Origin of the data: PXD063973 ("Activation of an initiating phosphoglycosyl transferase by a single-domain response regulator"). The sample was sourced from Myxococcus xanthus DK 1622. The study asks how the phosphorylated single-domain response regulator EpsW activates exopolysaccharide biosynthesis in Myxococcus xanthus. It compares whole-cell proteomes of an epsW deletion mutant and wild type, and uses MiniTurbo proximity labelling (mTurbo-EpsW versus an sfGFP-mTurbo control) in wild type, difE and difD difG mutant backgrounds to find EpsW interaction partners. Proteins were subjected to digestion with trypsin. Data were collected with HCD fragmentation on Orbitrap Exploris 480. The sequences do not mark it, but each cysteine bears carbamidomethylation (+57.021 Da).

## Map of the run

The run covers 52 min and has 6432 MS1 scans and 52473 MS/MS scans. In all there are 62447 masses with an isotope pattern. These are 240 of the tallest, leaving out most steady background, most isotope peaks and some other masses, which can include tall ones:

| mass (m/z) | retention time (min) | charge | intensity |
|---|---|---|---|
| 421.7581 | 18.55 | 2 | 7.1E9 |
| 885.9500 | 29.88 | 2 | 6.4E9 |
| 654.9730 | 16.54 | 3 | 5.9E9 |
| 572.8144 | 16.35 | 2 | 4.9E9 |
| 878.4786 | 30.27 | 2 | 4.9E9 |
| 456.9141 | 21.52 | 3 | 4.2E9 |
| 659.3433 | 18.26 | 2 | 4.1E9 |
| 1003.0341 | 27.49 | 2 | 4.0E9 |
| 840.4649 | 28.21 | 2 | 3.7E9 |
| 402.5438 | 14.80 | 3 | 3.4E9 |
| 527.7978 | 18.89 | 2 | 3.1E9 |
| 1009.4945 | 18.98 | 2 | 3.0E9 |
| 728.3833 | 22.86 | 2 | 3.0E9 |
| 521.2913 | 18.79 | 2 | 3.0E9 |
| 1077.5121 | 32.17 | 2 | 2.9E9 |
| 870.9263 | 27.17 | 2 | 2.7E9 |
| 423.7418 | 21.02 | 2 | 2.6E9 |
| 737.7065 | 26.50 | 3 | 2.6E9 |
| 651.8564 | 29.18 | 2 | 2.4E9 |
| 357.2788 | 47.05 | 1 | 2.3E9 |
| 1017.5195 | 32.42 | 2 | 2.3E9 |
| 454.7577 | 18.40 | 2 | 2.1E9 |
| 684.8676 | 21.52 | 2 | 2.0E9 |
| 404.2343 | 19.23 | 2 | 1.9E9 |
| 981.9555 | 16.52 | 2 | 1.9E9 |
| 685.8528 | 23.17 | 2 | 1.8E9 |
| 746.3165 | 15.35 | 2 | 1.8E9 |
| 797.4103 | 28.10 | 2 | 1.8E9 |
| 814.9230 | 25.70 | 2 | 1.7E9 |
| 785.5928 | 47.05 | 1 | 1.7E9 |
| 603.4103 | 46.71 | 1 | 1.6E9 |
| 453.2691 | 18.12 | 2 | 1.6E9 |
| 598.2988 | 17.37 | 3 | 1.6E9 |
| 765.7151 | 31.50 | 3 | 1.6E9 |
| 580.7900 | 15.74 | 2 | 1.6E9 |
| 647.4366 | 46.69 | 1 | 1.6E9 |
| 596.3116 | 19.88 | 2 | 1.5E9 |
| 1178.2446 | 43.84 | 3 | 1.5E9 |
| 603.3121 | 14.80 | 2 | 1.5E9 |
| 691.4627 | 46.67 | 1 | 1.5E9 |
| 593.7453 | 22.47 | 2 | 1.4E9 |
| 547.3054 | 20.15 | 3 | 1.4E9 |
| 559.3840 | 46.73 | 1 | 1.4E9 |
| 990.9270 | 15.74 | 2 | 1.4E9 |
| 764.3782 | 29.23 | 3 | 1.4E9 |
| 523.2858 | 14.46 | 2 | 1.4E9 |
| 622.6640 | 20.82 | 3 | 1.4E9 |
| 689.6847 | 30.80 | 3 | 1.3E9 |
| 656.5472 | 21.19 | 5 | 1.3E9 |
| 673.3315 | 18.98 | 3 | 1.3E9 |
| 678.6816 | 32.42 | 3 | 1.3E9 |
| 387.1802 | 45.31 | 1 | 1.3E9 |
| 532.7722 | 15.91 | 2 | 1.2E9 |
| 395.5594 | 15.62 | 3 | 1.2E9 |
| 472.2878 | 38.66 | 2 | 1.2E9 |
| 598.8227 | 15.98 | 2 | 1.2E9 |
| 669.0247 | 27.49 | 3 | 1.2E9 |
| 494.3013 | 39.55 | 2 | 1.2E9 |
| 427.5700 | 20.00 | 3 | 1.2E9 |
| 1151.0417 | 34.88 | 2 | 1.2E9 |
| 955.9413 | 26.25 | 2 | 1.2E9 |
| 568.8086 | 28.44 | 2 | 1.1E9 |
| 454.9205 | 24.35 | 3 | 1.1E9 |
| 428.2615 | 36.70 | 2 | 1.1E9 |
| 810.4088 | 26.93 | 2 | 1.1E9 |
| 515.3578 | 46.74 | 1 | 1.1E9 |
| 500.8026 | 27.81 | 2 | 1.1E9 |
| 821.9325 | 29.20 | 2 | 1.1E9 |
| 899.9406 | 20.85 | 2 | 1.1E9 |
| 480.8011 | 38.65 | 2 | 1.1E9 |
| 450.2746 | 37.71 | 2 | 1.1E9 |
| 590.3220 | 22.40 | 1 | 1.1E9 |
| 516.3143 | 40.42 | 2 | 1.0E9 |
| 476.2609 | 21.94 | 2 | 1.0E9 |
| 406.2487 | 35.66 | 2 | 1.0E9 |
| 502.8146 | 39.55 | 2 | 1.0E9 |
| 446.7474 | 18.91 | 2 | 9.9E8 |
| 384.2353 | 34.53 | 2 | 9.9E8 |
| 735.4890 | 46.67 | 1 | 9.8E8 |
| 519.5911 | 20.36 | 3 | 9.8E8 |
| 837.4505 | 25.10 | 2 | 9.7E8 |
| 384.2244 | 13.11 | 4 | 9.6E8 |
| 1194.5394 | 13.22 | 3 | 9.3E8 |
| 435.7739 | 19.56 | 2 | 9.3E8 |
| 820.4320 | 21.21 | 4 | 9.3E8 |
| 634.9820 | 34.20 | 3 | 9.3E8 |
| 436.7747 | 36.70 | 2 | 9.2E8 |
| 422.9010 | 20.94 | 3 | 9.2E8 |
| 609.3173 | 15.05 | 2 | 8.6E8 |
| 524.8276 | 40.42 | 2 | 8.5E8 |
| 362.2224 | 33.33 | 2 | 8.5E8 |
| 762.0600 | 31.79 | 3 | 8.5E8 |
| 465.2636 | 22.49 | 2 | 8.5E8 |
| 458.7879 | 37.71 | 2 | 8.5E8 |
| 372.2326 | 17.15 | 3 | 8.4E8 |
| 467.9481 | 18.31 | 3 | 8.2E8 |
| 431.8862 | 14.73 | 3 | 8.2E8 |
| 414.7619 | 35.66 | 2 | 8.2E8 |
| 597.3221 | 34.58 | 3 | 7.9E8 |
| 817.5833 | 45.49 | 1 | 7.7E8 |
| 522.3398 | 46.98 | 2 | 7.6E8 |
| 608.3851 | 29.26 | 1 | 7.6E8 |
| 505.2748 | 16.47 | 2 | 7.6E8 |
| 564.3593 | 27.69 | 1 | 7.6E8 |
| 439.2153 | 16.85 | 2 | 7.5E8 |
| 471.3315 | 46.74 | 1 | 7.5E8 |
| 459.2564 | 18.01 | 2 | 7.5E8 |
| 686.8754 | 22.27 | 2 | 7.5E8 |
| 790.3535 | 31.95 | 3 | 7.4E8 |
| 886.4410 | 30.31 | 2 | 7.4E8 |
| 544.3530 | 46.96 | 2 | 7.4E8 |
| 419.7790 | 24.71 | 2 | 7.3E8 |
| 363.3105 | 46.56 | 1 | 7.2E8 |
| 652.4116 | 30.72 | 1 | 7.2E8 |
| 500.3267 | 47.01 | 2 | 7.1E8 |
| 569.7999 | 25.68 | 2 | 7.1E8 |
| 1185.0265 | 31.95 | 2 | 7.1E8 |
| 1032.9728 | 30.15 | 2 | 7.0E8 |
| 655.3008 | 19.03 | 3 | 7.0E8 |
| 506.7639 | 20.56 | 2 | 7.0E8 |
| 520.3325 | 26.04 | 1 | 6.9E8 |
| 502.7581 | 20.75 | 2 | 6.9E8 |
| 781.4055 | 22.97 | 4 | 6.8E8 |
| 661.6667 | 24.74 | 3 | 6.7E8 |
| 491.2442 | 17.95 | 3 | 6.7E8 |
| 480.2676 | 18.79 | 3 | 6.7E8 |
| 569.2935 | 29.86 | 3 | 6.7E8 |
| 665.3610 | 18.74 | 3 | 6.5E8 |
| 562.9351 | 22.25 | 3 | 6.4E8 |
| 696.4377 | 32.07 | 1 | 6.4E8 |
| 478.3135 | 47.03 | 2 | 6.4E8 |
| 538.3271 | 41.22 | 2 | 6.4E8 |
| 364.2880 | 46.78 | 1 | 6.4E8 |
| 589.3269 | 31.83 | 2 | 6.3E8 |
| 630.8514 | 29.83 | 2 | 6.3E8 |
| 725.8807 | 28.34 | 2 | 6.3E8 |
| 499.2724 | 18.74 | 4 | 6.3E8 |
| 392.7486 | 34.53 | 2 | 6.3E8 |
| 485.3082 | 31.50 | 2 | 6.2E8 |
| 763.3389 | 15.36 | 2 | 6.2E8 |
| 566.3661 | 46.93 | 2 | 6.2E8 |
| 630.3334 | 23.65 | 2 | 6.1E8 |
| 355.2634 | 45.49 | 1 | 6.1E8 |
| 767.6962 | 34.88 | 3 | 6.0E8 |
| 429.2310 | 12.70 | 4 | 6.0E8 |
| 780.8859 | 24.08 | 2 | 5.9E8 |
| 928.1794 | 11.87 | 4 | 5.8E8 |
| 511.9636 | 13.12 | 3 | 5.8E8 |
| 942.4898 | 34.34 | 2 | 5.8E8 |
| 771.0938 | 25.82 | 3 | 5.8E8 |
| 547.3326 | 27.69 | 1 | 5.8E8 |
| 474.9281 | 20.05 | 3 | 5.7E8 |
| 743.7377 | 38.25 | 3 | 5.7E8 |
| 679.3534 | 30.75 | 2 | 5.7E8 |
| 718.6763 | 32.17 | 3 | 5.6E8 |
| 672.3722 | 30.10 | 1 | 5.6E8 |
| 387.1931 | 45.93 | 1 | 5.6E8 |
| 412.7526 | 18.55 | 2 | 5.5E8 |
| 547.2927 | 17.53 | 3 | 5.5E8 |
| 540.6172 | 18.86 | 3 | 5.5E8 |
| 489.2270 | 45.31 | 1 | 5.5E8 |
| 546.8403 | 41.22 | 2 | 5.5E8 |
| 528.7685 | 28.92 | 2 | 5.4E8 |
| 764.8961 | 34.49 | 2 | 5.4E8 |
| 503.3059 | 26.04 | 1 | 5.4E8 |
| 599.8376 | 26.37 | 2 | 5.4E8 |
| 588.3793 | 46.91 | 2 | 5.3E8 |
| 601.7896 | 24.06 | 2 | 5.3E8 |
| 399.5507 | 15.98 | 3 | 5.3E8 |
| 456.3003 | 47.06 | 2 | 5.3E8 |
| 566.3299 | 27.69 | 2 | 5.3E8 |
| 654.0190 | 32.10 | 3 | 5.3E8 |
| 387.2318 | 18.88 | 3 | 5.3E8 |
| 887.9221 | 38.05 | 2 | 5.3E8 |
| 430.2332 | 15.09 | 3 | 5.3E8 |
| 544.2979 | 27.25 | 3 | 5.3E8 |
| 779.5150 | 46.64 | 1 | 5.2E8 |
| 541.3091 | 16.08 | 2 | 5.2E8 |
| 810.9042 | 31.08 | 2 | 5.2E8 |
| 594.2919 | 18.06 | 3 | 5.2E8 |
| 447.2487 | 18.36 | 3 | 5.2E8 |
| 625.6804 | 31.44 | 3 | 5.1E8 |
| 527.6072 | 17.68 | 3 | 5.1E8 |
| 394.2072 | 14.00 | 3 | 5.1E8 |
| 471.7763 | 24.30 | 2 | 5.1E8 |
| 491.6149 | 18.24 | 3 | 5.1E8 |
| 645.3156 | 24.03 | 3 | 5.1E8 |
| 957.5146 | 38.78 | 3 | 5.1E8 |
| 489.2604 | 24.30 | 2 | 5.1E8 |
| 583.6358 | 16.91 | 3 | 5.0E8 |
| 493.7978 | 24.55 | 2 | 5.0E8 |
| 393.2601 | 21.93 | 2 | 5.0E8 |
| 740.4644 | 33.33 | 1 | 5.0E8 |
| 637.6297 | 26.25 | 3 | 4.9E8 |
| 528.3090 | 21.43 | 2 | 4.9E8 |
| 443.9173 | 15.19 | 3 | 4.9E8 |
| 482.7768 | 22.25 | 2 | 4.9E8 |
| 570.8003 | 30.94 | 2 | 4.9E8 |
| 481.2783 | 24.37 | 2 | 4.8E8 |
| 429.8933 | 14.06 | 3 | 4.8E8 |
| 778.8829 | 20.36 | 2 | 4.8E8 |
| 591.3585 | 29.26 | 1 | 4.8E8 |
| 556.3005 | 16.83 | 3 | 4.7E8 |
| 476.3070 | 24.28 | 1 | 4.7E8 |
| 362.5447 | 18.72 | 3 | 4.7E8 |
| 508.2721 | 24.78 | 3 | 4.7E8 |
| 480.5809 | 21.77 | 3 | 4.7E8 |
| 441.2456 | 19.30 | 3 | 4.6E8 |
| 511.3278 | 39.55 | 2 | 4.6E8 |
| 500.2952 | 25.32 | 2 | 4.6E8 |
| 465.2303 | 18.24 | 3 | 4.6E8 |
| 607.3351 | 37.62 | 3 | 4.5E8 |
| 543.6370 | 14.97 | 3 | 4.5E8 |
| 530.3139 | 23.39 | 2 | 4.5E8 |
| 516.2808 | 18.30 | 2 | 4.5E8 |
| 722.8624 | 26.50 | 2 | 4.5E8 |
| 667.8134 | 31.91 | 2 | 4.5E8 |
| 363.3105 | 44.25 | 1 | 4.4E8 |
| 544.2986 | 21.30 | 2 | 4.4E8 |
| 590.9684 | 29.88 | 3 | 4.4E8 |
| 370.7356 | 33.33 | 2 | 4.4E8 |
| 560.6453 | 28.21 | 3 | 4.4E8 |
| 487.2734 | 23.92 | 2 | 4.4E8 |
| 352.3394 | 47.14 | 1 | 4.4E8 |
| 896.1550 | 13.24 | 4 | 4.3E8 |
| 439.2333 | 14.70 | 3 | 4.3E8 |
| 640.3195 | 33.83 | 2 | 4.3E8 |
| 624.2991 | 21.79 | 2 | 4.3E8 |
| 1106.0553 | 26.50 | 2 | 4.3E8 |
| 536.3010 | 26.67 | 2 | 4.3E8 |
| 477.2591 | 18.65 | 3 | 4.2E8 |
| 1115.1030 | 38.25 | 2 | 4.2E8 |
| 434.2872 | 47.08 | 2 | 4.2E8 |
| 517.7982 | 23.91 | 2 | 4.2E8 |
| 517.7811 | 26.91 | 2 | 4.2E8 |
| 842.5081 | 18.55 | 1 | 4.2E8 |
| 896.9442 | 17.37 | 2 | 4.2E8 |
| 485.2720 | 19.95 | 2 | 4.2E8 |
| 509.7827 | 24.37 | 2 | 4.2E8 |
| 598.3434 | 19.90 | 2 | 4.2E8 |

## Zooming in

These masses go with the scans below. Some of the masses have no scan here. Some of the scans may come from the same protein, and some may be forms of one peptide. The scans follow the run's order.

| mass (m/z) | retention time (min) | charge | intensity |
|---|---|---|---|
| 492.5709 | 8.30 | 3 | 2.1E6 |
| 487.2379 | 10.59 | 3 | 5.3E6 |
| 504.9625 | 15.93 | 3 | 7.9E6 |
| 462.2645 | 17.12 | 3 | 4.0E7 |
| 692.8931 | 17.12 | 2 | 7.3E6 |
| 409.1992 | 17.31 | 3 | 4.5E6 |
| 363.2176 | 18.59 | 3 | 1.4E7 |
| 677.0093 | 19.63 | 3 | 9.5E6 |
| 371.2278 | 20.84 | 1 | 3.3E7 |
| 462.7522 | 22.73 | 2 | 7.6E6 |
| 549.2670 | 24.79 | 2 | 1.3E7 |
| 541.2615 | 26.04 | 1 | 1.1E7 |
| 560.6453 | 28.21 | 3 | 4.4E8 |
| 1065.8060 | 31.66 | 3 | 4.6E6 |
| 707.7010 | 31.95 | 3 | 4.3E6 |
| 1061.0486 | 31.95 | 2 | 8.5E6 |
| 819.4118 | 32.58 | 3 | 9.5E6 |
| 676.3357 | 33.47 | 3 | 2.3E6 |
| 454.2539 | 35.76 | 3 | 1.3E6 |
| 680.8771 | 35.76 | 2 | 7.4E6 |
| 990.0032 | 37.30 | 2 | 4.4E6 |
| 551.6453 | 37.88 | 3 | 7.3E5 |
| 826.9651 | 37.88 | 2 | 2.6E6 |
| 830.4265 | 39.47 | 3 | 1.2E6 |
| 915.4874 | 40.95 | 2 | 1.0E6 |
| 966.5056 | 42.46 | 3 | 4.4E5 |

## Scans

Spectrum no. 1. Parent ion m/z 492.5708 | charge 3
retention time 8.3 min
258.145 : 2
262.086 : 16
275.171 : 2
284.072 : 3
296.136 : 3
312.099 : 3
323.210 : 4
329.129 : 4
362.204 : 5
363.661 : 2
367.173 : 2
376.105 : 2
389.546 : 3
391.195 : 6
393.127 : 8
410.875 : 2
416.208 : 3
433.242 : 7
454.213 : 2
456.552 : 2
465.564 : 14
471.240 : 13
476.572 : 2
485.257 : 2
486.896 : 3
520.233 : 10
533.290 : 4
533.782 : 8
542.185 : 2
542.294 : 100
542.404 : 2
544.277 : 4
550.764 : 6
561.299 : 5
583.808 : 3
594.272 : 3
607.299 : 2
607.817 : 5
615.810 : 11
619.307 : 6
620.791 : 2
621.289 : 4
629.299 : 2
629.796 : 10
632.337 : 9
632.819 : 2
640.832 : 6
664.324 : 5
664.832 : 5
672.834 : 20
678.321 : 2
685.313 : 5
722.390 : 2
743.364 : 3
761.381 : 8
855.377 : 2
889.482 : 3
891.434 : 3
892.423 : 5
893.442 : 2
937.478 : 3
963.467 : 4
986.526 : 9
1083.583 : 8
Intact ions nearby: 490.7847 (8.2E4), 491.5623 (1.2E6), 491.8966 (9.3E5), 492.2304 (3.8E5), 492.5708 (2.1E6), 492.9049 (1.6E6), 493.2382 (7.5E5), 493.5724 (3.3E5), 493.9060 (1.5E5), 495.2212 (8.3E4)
Leading candidate: M(+15.99)NMPPKEAQASQK, probability 0.70; else MNM(+15.99)PPKEAQASQK, probability 0.25
The peaks do not settle the modification site.
Ions assigned for the leading candidate: y2-NH3 258.145; b2 262.086; y2 275.171; internal PPK 323.210; b3-CH4SO 329.129; y3 362.204; b3-NH3 376.105; b3 393.127; y4-NH3 416.208; y4 433.242; parent-CH4SO+++ 471.240; y9-NH3++ 485.257; parent-NH3+++ 486.896; y10-H2O++ 533.290; y10-NH3++ 533.782; y10++ 542.294; y5-NH3 544.277; y5 561.299; y11++ 607.817; y6 632.337; y12++ 664.832; y7-H2O 743.364; y7 761.381; y8 889.482; y9 986.526; y10 1083.583

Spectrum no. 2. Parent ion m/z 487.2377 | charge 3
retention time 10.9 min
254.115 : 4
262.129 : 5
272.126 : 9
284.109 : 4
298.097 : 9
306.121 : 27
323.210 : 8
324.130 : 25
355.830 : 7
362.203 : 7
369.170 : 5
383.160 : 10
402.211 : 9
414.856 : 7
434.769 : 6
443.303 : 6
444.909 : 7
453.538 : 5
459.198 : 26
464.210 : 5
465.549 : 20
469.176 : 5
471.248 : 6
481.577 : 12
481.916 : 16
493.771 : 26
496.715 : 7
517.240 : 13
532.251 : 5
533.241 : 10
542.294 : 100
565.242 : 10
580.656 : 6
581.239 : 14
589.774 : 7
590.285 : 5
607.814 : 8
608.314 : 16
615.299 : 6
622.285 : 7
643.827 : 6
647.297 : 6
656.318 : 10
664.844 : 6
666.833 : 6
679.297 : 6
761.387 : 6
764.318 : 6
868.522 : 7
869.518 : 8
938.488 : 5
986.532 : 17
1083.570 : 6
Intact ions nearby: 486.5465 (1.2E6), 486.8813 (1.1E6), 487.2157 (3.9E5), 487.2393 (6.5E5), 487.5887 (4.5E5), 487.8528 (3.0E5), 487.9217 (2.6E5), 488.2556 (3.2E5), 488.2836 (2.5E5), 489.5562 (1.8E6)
Leading candidate: MNMPPKEAQASQK, probability 0.99
Ions assigned: internal PPK 323.210; y3 362.203; y9++ 493.771; y10++ 542.294; y11++ 607.814; y6-NH3 615.299; y12-NH3++ 656.318; y12++ 664.844; y7 761.387; y9 986.532; y10 1083.570

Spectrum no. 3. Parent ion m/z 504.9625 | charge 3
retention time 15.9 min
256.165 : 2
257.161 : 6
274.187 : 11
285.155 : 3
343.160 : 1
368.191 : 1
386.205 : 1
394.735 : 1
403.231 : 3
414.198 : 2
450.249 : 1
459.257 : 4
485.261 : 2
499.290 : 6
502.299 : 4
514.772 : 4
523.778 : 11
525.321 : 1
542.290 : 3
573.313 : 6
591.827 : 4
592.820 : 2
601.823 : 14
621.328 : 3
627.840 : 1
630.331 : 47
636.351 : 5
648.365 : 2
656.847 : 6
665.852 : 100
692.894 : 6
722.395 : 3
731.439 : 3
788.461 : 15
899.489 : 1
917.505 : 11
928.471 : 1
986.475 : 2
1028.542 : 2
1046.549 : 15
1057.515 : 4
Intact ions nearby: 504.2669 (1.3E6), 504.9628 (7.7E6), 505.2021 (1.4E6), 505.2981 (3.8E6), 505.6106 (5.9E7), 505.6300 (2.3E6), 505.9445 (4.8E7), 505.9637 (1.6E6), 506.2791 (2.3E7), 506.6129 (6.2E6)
Leading candidate: KIQEAIREDVIAK, probability 0.90
Ions assigned: b4 499.290; b9++ 542.290; b10++ 591.827; y11-NH3++ 627.840; y11++ 636.351; b11++ 648.365; y12++ 692.894
Probable co-eluting peptide: ALAGGVEEGTKVEVR/3 at m/z 505.61, with b3 256.165; y2 274.187; y3 403.231; y4 502.299; y6 731.439; y7 788.461; y8 917.505; y9 1046.549

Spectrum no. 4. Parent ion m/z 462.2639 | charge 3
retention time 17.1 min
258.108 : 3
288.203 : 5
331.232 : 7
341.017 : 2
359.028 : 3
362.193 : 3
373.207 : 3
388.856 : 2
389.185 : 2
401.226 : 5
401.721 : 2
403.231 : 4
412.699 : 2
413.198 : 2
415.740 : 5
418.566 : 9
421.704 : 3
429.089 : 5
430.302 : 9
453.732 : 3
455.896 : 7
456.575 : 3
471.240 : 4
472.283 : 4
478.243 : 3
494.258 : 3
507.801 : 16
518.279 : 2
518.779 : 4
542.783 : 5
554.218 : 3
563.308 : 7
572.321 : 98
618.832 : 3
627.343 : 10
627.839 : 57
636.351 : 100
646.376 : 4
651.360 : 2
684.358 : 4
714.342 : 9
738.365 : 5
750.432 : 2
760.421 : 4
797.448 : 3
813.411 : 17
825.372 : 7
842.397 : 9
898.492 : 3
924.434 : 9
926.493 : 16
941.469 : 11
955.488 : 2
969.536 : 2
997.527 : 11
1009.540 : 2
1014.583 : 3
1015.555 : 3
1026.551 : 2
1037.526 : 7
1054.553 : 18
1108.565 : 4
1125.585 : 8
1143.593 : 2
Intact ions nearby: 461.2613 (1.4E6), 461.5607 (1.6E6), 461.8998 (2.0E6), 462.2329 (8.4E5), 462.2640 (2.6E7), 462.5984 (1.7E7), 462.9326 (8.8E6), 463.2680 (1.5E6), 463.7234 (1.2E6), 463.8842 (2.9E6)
Leading candidate: IQEAIREDVIAK, probability 0.99
Ions assigned: internal QE 258.108; y3 331.232; y7++ 415.740; y4 430.302; y8++ 472.283; b8++ 478.243; y9++ 507.801; b9-H2O++ 518.779; y10++ 572.321; y11-H2O++ 627.343; y11-NH3++ 627.839; y11++ 636.351; b8 955.488; a9 1026.551; b9-NH3 1037.526; b9 1054.553

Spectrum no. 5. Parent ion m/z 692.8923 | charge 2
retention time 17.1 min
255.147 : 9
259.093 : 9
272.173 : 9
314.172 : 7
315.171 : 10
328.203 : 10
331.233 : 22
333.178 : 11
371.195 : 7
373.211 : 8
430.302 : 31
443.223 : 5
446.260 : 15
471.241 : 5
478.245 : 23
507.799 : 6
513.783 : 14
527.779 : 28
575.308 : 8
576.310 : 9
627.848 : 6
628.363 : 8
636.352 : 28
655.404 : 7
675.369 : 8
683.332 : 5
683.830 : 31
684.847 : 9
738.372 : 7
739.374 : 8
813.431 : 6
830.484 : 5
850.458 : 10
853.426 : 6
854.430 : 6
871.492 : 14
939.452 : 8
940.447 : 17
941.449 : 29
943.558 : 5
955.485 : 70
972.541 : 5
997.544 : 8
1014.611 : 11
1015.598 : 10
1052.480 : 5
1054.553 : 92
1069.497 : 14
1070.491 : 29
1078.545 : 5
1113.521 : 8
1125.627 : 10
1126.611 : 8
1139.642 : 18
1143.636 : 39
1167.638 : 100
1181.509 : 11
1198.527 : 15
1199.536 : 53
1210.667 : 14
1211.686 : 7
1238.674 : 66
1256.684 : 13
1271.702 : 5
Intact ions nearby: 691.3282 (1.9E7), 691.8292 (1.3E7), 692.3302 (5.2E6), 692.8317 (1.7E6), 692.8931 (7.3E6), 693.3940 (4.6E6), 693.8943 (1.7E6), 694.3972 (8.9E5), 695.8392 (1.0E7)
Same neutral mass as scan 4, at another charge and at about the same time. Recurring here: scan 4's b8, b8++, b9, y3, y4, y9++ and y11++.
Leading candidate: IQEAIREDVIAK, probability 0.99
Ions assigned: y3 331.233; b3 371.195; y4 430.302; b8++ 478.245; y9++ 507.799; b9++ 527.779; y11++ 636.352; y8 943.558; b8 955.485; b9 1054.553; y10-H2O 1125.627; y10-NH3 1126.611; a10 1139.642; y10 1143.636; b10 1167.638; b11 1238.674; y11 1271.702
Probable co-eluting peptide: ALEESNYELEGK/2 at m/z 691.33, with b3 314.172; y3 333.178; y4 446.260; y6 738.372

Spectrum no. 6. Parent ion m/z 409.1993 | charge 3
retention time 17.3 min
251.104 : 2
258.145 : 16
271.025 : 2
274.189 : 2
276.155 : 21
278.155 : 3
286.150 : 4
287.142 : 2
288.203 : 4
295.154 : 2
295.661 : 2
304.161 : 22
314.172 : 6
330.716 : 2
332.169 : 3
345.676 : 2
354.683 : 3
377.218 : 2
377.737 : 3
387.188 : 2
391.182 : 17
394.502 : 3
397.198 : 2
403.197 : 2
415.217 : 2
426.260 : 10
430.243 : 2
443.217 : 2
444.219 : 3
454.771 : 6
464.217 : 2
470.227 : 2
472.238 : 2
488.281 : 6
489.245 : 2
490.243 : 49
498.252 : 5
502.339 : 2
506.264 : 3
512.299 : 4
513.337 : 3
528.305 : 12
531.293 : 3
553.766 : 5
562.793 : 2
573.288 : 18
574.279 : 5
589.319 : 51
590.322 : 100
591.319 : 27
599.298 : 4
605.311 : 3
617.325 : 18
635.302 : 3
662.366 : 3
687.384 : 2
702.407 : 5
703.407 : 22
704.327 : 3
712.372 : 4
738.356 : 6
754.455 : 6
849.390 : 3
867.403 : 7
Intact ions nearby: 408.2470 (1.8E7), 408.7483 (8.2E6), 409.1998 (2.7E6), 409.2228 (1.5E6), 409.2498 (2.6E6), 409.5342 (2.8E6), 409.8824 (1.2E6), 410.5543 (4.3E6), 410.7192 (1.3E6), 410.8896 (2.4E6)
Leading candidate: TEKEFTWER, probability 0.99
Ions assigned: y2-H2O 286.150; y4-H2O++ 287.142; y2 304.161; internal EKE 387.188; parent-H2O+++ 403.197; b4-H2O 470.227; y3-H2O 472.238; y7-H2O++ 489.245; y3 490.243; y7++ 498.252; internal KEFT 506.264; y8-H2O++ 553.766; b5 635.302; y5 738.356; y6-H2O 849.390; y6 867.403

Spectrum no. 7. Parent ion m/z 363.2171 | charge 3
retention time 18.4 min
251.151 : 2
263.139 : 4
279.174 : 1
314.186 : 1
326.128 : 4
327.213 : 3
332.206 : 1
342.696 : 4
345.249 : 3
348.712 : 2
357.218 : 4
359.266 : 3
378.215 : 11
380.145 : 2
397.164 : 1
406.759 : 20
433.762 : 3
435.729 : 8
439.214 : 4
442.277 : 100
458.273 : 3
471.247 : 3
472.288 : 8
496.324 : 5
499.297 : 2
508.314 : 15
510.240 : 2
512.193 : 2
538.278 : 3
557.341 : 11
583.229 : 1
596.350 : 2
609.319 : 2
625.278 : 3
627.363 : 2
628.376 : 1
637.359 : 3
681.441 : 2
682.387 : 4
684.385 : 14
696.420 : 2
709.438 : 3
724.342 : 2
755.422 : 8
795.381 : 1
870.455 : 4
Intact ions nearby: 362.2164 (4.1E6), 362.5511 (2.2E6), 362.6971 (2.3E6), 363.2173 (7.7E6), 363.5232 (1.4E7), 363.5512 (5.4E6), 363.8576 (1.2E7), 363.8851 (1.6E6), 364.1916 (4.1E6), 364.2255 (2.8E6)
Leading candidate: GFAVRPTALR, probability 0.90
Ions assigned: y5++ 279.174; internal AVR 327.213; y6-NH3++ 348.712; y7++ 406.759; y8-NH3++ 433.762; y8++ 442.277; y5 557.341; y6-NH3 696.420
Probable co-eluting peptide: FADAGMHLVK/3 at m/z 363.52, with y3 359.266; y4 496.324; y5 627.363; y6 684.385; y7 755.422; y8 870.455

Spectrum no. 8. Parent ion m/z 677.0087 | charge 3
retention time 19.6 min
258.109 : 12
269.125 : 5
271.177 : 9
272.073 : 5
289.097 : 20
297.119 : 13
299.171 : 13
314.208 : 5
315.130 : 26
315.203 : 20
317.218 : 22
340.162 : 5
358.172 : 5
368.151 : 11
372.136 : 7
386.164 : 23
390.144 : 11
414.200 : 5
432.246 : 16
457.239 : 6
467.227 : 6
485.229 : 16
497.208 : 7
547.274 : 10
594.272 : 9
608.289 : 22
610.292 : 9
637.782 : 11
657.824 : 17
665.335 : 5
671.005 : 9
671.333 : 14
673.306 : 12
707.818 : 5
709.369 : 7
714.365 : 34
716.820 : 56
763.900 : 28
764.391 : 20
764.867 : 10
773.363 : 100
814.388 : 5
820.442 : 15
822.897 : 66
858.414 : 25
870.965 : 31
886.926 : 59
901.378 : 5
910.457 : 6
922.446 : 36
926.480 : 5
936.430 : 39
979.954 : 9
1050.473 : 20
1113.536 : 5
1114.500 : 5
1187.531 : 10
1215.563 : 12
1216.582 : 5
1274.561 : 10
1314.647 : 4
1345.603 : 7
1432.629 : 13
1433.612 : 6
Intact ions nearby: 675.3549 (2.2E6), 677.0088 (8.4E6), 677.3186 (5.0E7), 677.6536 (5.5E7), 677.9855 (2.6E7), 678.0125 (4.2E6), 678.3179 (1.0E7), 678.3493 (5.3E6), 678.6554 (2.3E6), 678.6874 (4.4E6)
Leading candidate: CQTLVLVGGGASDANRDPAK, probability 0.90
Ions assigned: b2-NH3 272.073; b2 289.097; internal TLV 314.208; y3 315.203; b3-H2O 372.136; b3 390.144; y13++ 608.289; y14++ 657.824; parent-H2O+++ 671.005; parent-NH3+++ 671.333; y15++ 714.365; y16++ 763.900; y17++ 820.442; y18++ 870.965; y19-NH3++ 926.480; y13 1215.563; y14 1314.647

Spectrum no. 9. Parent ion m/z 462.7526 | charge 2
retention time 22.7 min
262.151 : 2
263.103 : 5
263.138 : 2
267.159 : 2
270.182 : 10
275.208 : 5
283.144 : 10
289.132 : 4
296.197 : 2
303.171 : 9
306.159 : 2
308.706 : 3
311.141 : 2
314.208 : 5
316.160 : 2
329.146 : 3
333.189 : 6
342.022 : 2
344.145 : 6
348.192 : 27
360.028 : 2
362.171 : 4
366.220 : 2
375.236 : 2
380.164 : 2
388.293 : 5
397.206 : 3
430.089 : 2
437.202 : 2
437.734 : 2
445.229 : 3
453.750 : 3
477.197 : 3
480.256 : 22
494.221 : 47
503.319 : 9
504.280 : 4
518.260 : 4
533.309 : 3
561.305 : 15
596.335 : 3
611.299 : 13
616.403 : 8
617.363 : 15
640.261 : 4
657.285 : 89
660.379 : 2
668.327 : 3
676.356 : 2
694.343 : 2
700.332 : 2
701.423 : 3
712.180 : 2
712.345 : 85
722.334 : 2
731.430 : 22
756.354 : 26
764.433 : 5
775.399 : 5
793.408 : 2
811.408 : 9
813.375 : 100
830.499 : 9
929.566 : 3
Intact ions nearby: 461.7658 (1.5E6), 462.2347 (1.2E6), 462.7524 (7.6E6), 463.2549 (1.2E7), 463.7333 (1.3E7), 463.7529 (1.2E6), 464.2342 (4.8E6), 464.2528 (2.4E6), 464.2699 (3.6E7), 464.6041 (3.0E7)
Leading candidate: LVTMFASR, probability 0.99
Ions assigned: y2 262.151; b3-H2O 296.197; b3 314.208; y3-NH3 316.160; y3 333.189; internal TMF 380.164; y7-H2O++ 397.206; parent-H2O++ 453.750; y4 480.256; y5 611.299; y6-H2O 694.343; y6 712.345; y7-H2O 793.408; y7 811.408
Probable co-eluting peptide: IGVYGMMR/2 at m/z 463.73, with b3 270.182; y2 306.159; y3 437.202; y4 494.221; y5 657.285; y6 756.354; y7 813.375

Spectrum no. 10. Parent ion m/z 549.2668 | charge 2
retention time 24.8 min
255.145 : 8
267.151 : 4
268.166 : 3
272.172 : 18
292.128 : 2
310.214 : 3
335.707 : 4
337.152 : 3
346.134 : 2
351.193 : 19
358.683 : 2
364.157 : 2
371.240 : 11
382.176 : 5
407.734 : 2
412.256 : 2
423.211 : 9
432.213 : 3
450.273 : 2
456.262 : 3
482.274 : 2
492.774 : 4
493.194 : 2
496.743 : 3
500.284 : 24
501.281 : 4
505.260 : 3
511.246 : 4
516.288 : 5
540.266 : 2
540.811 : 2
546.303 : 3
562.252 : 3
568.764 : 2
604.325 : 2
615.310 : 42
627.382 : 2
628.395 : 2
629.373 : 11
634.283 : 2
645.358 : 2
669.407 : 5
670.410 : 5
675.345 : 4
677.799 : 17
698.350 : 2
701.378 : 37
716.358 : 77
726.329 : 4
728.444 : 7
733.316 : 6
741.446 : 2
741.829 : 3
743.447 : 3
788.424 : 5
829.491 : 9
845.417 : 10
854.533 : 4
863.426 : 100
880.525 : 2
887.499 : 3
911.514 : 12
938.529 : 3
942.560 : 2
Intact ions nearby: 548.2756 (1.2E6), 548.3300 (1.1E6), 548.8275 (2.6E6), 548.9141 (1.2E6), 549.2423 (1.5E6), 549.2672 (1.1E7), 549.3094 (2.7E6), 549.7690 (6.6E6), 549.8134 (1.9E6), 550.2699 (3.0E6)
Leading candidate: SFFTDEVPR, probability 0.99
Ions assigned: y2-NH3 255.145; y2 272.172; y6++ 358.683; y3 371.240; b3 382.176; y7-H2O++ 423.211; y7++ 432.213; y4-H2O 482.274; internal FTDE 493.194; y8-H2O++ 496.743; y4 500.284; parent-H2O++ 540.266; y5 615.310; y6-H2O 698.350; y6 716.358; y7-H2O 845.417; y7 863.426

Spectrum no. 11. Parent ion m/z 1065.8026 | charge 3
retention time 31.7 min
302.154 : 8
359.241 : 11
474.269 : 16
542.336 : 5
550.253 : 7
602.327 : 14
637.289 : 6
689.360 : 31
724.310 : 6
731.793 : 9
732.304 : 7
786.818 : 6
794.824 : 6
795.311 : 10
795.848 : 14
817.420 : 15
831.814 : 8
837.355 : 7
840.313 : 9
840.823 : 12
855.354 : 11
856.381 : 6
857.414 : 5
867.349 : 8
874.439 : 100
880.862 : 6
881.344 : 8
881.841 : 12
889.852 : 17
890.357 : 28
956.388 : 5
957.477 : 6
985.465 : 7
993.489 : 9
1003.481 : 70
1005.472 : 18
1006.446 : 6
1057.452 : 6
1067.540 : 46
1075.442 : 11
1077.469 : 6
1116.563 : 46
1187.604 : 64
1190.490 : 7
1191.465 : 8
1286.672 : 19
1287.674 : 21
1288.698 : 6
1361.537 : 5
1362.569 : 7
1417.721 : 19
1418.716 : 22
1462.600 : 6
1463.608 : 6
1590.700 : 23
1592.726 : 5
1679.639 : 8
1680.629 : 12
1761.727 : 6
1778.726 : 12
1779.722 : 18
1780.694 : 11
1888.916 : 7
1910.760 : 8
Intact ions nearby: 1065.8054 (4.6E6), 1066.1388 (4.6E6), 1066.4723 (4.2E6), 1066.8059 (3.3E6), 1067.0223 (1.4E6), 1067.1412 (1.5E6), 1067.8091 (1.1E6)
Leading candidate: IGYTDSSMGYDGNTCGVMVAIEGQSQDIAR, probability 0.99
Ions assigned: internal MVA 302.154; y3 359.241; y4 474.269; b5 550.253; y5 602.327; b6 637.289; y6 689.360; b7 724.310; y7 817.420; b8-H2O 837.355; b8 855.354; y8-NH3 857.414; y8 874.439; y9-H2O 985.465; y9 1003.481; b10 1075.442; y10 1116.563; y11 1187.604; y12 1286.672; y12 iso1 1287.674; b13 1361.537; y13 1417.721; y13 iso1 1418.716; b14 1462.600; b14 iso1 1463.608; b16 1679.639; b16 iso1 1680.629

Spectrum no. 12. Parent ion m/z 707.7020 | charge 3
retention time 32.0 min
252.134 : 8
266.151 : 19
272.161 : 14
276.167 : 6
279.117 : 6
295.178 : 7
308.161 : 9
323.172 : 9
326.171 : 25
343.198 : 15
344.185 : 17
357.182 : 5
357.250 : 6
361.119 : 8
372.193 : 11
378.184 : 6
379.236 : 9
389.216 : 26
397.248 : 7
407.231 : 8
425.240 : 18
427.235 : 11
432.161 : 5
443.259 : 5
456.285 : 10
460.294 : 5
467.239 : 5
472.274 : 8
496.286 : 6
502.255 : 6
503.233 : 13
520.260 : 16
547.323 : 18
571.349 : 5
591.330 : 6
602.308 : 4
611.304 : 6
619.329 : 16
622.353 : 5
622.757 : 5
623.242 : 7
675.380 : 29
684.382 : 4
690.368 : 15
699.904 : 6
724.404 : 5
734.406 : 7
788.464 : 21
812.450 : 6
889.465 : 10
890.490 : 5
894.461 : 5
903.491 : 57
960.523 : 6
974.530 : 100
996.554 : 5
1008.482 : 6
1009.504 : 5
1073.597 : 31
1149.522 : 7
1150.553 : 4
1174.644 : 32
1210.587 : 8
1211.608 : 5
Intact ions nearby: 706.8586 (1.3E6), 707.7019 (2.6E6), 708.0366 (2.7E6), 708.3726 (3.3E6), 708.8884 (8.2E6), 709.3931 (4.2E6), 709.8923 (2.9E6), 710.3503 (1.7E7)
Leading candidate: TGLAIVAGEVTTNCYVDIPK, probability 0.90
Ions assigned: b3 272.161; b4 343.198; y3 357.250; b5 456.285; y4 472.274; y5 571.349; y6 734.406; b9 812.450; y8 1008.482; y10 1210.587

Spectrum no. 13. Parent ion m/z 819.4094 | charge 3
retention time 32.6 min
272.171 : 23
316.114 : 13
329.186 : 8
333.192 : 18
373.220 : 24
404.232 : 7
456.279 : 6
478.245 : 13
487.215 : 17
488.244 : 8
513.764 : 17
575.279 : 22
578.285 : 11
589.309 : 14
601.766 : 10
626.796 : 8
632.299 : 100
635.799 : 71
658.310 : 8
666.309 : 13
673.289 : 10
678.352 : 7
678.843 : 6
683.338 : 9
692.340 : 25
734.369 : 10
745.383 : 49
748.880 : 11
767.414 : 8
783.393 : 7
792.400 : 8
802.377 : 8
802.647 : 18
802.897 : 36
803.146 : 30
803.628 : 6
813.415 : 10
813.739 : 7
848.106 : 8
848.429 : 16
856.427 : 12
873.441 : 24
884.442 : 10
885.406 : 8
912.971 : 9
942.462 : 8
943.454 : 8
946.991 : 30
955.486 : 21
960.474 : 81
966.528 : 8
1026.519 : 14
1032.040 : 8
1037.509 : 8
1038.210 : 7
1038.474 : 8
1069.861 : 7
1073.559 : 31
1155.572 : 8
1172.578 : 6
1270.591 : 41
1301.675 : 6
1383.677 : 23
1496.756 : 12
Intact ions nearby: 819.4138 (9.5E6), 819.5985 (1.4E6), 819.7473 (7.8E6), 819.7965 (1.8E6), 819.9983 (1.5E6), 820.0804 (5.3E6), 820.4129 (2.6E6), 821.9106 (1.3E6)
Leading candidate: TTLREPDAAAEDLLSQLGSDTPR, probability 0.90
Ions assigned: y2 272.171; internal AED 316.114; y3 373.220; b9++ 478.245; y4 488.244; b10++ 513.764; y5 575.279; b11++ 578.285; b12-H2O++ 626.796; y6 632.299; b12++ 635.799; b13-H2O++ 683.338; b13++ 692.340; y7 745.383; b14++ 748.880; b15-H2O++ 783.393; b15++ 792.400; b7 813.415; parent-NH3+++ 813.739; b16++ 856.427; y8 873.441; b8 884.442; b17++ 912.971; y9-H2O 942.462; y9-NH3 943.454; b9 955.486; y9 960.474; b10 1026.519; y10 1073.559; b11 1155.572; b12 1270.591; y12 1301.675; b13 1383.677; b14 1496.756

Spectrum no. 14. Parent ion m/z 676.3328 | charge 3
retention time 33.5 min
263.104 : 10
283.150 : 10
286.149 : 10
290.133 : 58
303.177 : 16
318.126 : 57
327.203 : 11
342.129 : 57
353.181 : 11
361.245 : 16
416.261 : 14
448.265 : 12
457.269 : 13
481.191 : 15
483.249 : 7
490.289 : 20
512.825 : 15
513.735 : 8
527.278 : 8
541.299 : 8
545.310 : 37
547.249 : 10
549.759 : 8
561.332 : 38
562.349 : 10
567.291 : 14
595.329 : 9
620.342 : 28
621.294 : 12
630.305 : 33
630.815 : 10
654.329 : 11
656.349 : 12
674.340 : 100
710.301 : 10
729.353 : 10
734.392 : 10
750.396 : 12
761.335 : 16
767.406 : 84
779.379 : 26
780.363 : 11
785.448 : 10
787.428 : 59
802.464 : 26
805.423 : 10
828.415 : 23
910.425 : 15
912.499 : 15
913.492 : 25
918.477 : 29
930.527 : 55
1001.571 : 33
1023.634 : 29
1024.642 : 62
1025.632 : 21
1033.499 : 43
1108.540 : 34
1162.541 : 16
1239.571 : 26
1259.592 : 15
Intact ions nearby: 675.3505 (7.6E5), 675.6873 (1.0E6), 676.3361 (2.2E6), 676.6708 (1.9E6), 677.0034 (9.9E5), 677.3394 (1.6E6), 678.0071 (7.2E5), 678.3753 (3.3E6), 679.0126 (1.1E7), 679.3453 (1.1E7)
Leading candidate: MWYASATNTAQQLAETLK, probability 0.99
Ions assigned: a2 290.133; b2 318.126; y3 361.245; b3 481.191; y4 490.289; y5 561.332; b6 710.301; y7-NH3 785.448; y7 802.464; y8-H2O 912.499; y8-NH3 913.492; y8 930.527; y9 1001.571
Probable co-eluting peptide: KQSLYFPEDMLEEIQR/3 at m/z 676.00, with y2 303.177; y3 416.261; b5 620.342; b6 767.406; y6 787.428; y7 918.477; y8 1033.499; b9 1108.540; y9 1162.541; b10 1239.571; y10 1259.592

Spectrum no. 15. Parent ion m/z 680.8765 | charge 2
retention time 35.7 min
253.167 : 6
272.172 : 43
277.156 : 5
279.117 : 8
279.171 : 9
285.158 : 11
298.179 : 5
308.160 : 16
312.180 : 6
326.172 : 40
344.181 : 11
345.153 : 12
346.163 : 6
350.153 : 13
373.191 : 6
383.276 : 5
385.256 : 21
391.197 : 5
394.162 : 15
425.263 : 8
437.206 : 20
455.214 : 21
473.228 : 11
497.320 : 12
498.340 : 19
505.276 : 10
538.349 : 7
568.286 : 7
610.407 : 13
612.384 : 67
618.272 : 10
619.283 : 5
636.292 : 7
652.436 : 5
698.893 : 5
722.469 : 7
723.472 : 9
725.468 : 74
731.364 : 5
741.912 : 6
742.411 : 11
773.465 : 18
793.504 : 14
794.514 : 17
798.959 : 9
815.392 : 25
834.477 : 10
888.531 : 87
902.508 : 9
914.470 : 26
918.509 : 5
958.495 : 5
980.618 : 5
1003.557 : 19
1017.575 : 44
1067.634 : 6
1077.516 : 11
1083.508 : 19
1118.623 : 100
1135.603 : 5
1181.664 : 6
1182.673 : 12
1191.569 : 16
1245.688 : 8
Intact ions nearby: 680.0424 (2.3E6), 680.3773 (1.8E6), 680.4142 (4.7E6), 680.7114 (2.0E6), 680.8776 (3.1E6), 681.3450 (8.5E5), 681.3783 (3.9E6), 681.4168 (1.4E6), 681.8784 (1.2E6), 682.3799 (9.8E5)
Leading candidate: EITEYLNLLRP, probability 0.99
Ions assigned: y2 272.172; internal YL 277.156; y5-NH3++ 298.179; b3-H2O 326.172; b3 344.181; internal LLR 383.276; y3 385.256; internal YLN 391.197; internal TEY 394.162; b4-H2O 455.214; b4 473.228; internal NLLR 497.320; y4 498.340; y5 612.384; b5-H2O 618.272; b5 636.292; y6 725.468; b6-H2O 731.364; y7 888.531; b8-H2O 958.495; y8 1017.575; y9 1118.623; b10 1245.688

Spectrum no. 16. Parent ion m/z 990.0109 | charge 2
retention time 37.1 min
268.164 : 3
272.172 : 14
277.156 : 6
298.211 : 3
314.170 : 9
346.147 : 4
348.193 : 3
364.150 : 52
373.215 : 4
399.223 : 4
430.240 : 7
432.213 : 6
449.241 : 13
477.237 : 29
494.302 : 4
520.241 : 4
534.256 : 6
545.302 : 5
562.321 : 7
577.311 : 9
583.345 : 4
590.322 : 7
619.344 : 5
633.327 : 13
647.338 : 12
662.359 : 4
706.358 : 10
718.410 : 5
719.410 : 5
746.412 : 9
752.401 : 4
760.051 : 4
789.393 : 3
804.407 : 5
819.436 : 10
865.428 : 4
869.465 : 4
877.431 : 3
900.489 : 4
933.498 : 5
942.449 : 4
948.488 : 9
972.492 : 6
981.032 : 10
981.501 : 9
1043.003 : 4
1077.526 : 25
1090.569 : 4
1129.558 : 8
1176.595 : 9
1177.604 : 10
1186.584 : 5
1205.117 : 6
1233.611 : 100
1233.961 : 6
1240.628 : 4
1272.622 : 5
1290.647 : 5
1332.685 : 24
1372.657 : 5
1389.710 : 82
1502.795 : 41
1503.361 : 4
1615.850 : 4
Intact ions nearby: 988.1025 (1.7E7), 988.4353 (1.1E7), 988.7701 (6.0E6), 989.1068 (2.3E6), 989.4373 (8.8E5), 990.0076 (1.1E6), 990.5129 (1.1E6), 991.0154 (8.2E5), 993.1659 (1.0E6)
Leading candidate: YAEILGVGVEELEFGTPR, probability 0.99
Ions assigned: y2 272.172; internal AEI 314.170; b3 364.150; y3 373.215; y4 430.240; a4 449.241; b4 477.237; y5 577.311; b5 590.322; a6 619.344; b6 647.338; y6 706.358; b7 746.412; y7 819.436; y8 948.488; parent-NH3++ 981.501; y9 1077.526; y10 1176.595; y10 iso1 1177.604; y11 1233.611; y12 1332.685; y13-NH3 1372.657; y13 1389.710; y14 1502.795; y15 1615.850

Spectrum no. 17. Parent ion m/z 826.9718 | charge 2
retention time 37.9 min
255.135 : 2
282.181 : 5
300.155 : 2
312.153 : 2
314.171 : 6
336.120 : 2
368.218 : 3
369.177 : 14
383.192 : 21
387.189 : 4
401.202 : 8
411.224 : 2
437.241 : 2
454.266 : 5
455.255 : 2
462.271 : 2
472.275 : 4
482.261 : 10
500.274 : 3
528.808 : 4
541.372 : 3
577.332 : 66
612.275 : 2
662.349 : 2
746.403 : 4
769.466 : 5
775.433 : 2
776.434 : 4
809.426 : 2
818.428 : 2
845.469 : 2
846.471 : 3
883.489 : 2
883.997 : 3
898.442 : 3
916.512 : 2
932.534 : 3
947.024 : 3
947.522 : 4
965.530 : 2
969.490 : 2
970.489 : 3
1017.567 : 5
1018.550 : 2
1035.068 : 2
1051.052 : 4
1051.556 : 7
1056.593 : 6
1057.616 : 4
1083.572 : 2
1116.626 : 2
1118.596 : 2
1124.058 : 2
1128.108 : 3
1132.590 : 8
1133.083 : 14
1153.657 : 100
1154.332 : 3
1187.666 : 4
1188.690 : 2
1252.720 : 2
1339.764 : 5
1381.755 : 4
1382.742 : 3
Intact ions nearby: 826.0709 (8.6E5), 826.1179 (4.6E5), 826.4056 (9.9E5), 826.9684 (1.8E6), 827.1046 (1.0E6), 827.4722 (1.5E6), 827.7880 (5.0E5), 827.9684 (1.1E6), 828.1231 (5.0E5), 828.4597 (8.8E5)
Leading candidate: AELSVPPLALAESLSR, probability 0.90
Ions assigned: internal PLA 282.181; b3 314.171; b4-H2O 383.192; b4 401.202; y4 462.271; a5 472.275; b5-H2O 482.261; b5 500.274; y10++ 528.808; y11++ 577.332; y6 662.349; y7 775.433; y8 846.471; y10 1056.593; y11 1153.657; y12 1252.720; y13 1339.764
Probable co-eluting peptide: TLYGDYLTAVGHAVTAVGTLQEAK/3 at m/z 826.77, with y7 746.403; y8 845.469; y9 916.512; y10 1017.567; y11 1116.626; y12 1187.666; y14 1381.755

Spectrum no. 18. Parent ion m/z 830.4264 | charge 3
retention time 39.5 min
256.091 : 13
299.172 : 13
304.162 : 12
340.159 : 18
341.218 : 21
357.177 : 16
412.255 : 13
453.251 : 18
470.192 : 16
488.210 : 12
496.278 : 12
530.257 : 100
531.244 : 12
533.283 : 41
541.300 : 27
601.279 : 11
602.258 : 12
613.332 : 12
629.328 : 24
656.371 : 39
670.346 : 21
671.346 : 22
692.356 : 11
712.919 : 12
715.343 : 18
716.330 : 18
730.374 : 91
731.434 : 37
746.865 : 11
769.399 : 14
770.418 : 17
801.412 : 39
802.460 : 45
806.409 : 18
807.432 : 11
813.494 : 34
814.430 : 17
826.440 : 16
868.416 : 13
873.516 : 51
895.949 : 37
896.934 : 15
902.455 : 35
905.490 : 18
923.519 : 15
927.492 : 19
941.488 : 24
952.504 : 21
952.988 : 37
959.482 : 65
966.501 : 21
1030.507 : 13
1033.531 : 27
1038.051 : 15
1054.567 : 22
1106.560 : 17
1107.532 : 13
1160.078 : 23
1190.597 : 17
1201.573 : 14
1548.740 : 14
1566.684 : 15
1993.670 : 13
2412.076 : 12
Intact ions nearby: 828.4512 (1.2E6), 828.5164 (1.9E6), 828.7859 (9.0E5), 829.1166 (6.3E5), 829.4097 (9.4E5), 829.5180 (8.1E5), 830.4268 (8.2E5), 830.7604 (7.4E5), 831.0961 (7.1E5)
Leading candidate: AIGVAEPVSVMVETFGTATVPEER, probability 0.99
Ions assigned: y2 304.162; b4 341.218; y6-NH3++ 357.177; b5 412.255; y4 530.257; b6 541.300; y5 629.328; y6 730.374; y7 801.412; y16-NH3++ 868.416; y8 902.455; b10 923.519; y9 959.482; y19-H2O++ 1030.507; b11 1054.567; y10 1106.560; y14-H2O 1548.740

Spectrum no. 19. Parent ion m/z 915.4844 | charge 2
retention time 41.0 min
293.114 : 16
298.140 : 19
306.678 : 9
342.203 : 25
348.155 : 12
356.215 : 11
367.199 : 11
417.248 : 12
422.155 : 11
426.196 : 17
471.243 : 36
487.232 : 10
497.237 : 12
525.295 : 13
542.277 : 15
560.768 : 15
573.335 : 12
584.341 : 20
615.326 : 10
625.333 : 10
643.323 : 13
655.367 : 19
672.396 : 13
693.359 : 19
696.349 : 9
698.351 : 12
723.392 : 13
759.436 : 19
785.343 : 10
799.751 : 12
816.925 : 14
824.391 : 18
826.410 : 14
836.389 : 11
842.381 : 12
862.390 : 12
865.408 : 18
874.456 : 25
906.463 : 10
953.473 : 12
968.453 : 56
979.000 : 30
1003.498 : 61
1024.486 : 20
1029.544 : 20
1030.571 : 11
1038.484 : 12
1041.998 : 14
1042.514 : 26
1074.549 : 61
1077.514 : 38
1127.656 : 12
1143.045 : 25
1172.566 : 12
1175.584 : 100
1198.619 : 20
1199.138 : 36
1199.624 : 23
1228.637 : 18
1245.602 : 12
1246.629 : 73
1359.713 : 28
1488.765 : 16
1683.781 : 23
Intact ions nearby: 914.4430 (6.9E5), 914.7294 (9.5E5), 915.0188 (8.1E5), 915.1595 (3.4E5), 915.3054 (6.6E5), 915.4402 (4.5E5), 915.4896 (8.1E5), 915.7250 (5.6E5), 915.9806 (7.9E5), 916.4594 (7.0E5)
Leading candidate: DLLELATAEDSVGDLLR, probability 0.45; else DLIELATAEDSVGDLLR, probability 0.45
Leucine and isoleucine cannot be told apart here.
Ions assigned for the leading candidate: b3 342.203; internal LLE 356.215; b4 471.243; y5 573.335; b6 655.367; y6 672.396; y7 759.436; y8 874.456; parent-H2O++ 906.463; y9 1003.498; y10 1074.549; y11 1175.584; y12-H2O 1228.637; y12 1246.629; y13 1359.713; y14 1488.765

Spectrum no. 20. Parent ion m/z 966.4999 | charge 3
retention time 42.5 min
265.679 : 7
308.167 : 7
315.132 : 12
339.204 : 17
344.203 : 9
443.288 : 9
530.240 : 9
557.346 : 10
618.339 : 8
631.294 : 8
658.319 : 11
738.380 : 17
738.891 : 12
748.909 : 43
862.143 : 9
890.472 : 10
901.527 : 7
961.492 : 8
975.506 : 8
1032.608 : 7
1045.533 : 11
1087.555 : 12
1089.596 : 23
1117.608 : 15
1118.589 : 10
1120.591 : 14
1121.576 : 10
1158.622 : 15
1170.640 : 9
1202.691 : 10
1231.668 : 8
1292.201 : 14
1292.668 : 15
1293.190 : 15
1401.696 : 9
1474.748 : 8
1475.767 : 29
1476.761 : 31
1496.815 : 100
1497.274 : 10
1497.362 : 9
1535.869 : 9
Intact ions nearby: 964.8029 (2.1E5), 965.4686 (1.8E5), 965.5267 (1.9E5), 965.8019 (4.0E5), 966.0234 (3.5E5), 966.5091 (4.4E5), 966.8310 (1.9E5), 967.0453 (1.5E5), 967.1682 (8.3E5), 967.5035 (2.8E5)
Leading candidate: ADQPFVTLNCAAIPAGLLESELFGHVK, probability 0.60; else other, probability 0.40
Ions assigned: b3 315.132; internal IPAG 339.204; b6 658.319; y14++ 748.909; y9 1045.533; y21++ 1120.591; y10 1158.622; y24++ 1292.201; b13 1401.696; y14 1496.815

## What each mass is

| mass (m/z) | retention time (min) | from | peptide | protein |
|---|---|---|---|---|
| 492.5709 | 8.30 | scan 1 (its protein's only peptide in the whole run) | M(+15.99)NMPPKEAQASQK (site uncertain) | glmM (rests on one peptide) |
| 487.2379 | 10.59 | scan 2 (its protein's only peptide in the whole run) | MNMPPKEAQASQK | glmM (rests on one peptide) |
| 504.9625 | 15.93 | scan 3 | KIQEAIREDVIAK | metK |
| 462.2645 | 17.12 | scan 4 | IQEAIREDVIAK | metK |
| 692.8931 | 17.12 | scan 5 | IQEAIREDVIAK | metK |
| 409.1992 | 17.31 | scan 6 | TEKEFTWER | metK |
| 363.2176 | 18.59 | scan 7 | GFAVRPTALR | FIST domain protein (Q1DEC3) |
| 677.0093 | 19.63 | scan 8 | CQTLVLVGGGASDANRDPAK | FIST domain protein (Q1DEC3) |
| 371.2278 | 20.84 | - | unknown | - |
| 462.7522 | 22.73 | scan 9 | LVTMFASR | FIST domain protein (Q1DEC3) |
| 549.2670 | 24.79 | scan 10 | SFFTDEVPR | FIST domain protein (Q1DEC3) |
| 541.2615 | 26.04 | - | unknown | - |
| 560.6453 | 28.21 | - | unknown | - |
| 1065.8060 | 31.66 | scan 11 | IGYTDSSMGYDGNTCGVMVAIEGQSQDIAR | metK |
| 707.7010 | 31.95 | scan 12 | TGLAIVAGEVTTNCYVDIPK | metK |
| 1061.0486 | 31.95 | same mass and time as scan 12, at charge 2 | TGLAIVAGEVTTNCYVDIPK | metK |
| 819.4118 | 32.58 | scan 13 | TTLREPDAAAEDLLSQLGSDTPR | FIST domain protein (Q1DEC3) |
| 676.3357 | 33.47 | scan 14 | MWYASATNTAQQLAETLK | FIST domain protein (Q1DEC3) |
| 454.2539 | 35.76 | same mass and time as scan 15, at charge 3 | EITEYLNLLRP | metK |
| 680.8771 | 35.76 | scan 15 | EITEYLNLLRP | metK |
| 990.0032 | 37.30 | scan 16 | YAEILGVGVEELEFGTPR | FIST domain protein (Q1DEC3) |
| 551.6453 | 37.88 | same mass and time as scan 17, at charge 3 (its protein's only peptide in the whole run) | AELSVPPLALAESLSR | dTDP-4-dehydrorhamnose reductase (Q1D3J3) (rests on one peptide) |
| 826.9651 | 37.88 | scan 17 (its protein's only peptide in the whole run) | AELSVPPLALAESLSR | dTDP-4-dehydrorhamnose reductase (Q1D3J3) (rests on one peptide) |
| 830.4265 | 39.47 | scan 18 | AIGVAEPVSVMVETFGTATVPEER | metK |
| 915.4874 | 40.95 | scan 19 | DLLELATAEDSVGDLLR (I or L uncertain) | Sigma-54 dependent transcriptional regulator, Fis family (Q1DC06) |
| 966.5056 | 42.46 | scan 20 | ADQPFVTLNCAAIPAGLLESELFGHVK (uncertain) | Sigma-54 dependent transcriptional regulator, Fis family (Q1DC06), if the peptide is right |

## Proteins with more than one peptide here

- Scans 3, 4, 5, 6, 11, 12, 15 and 18: 7 peptides of S-adenosylmethionine synthase (metK, Q1CY83). These scans cover residues 49-68, 77-106, 196-208, 300-323, 338-348 and 362-370 of its 396 residues.
- Scans 7, 8, 9, 10, 13, 14 and 16: 7 peptides of FIST domain protein (MXAN_0734, Q1DEC3). These scans cover residues 6-36, 150-169, 235-262, 307-315 and 332-349 of its 381 residues.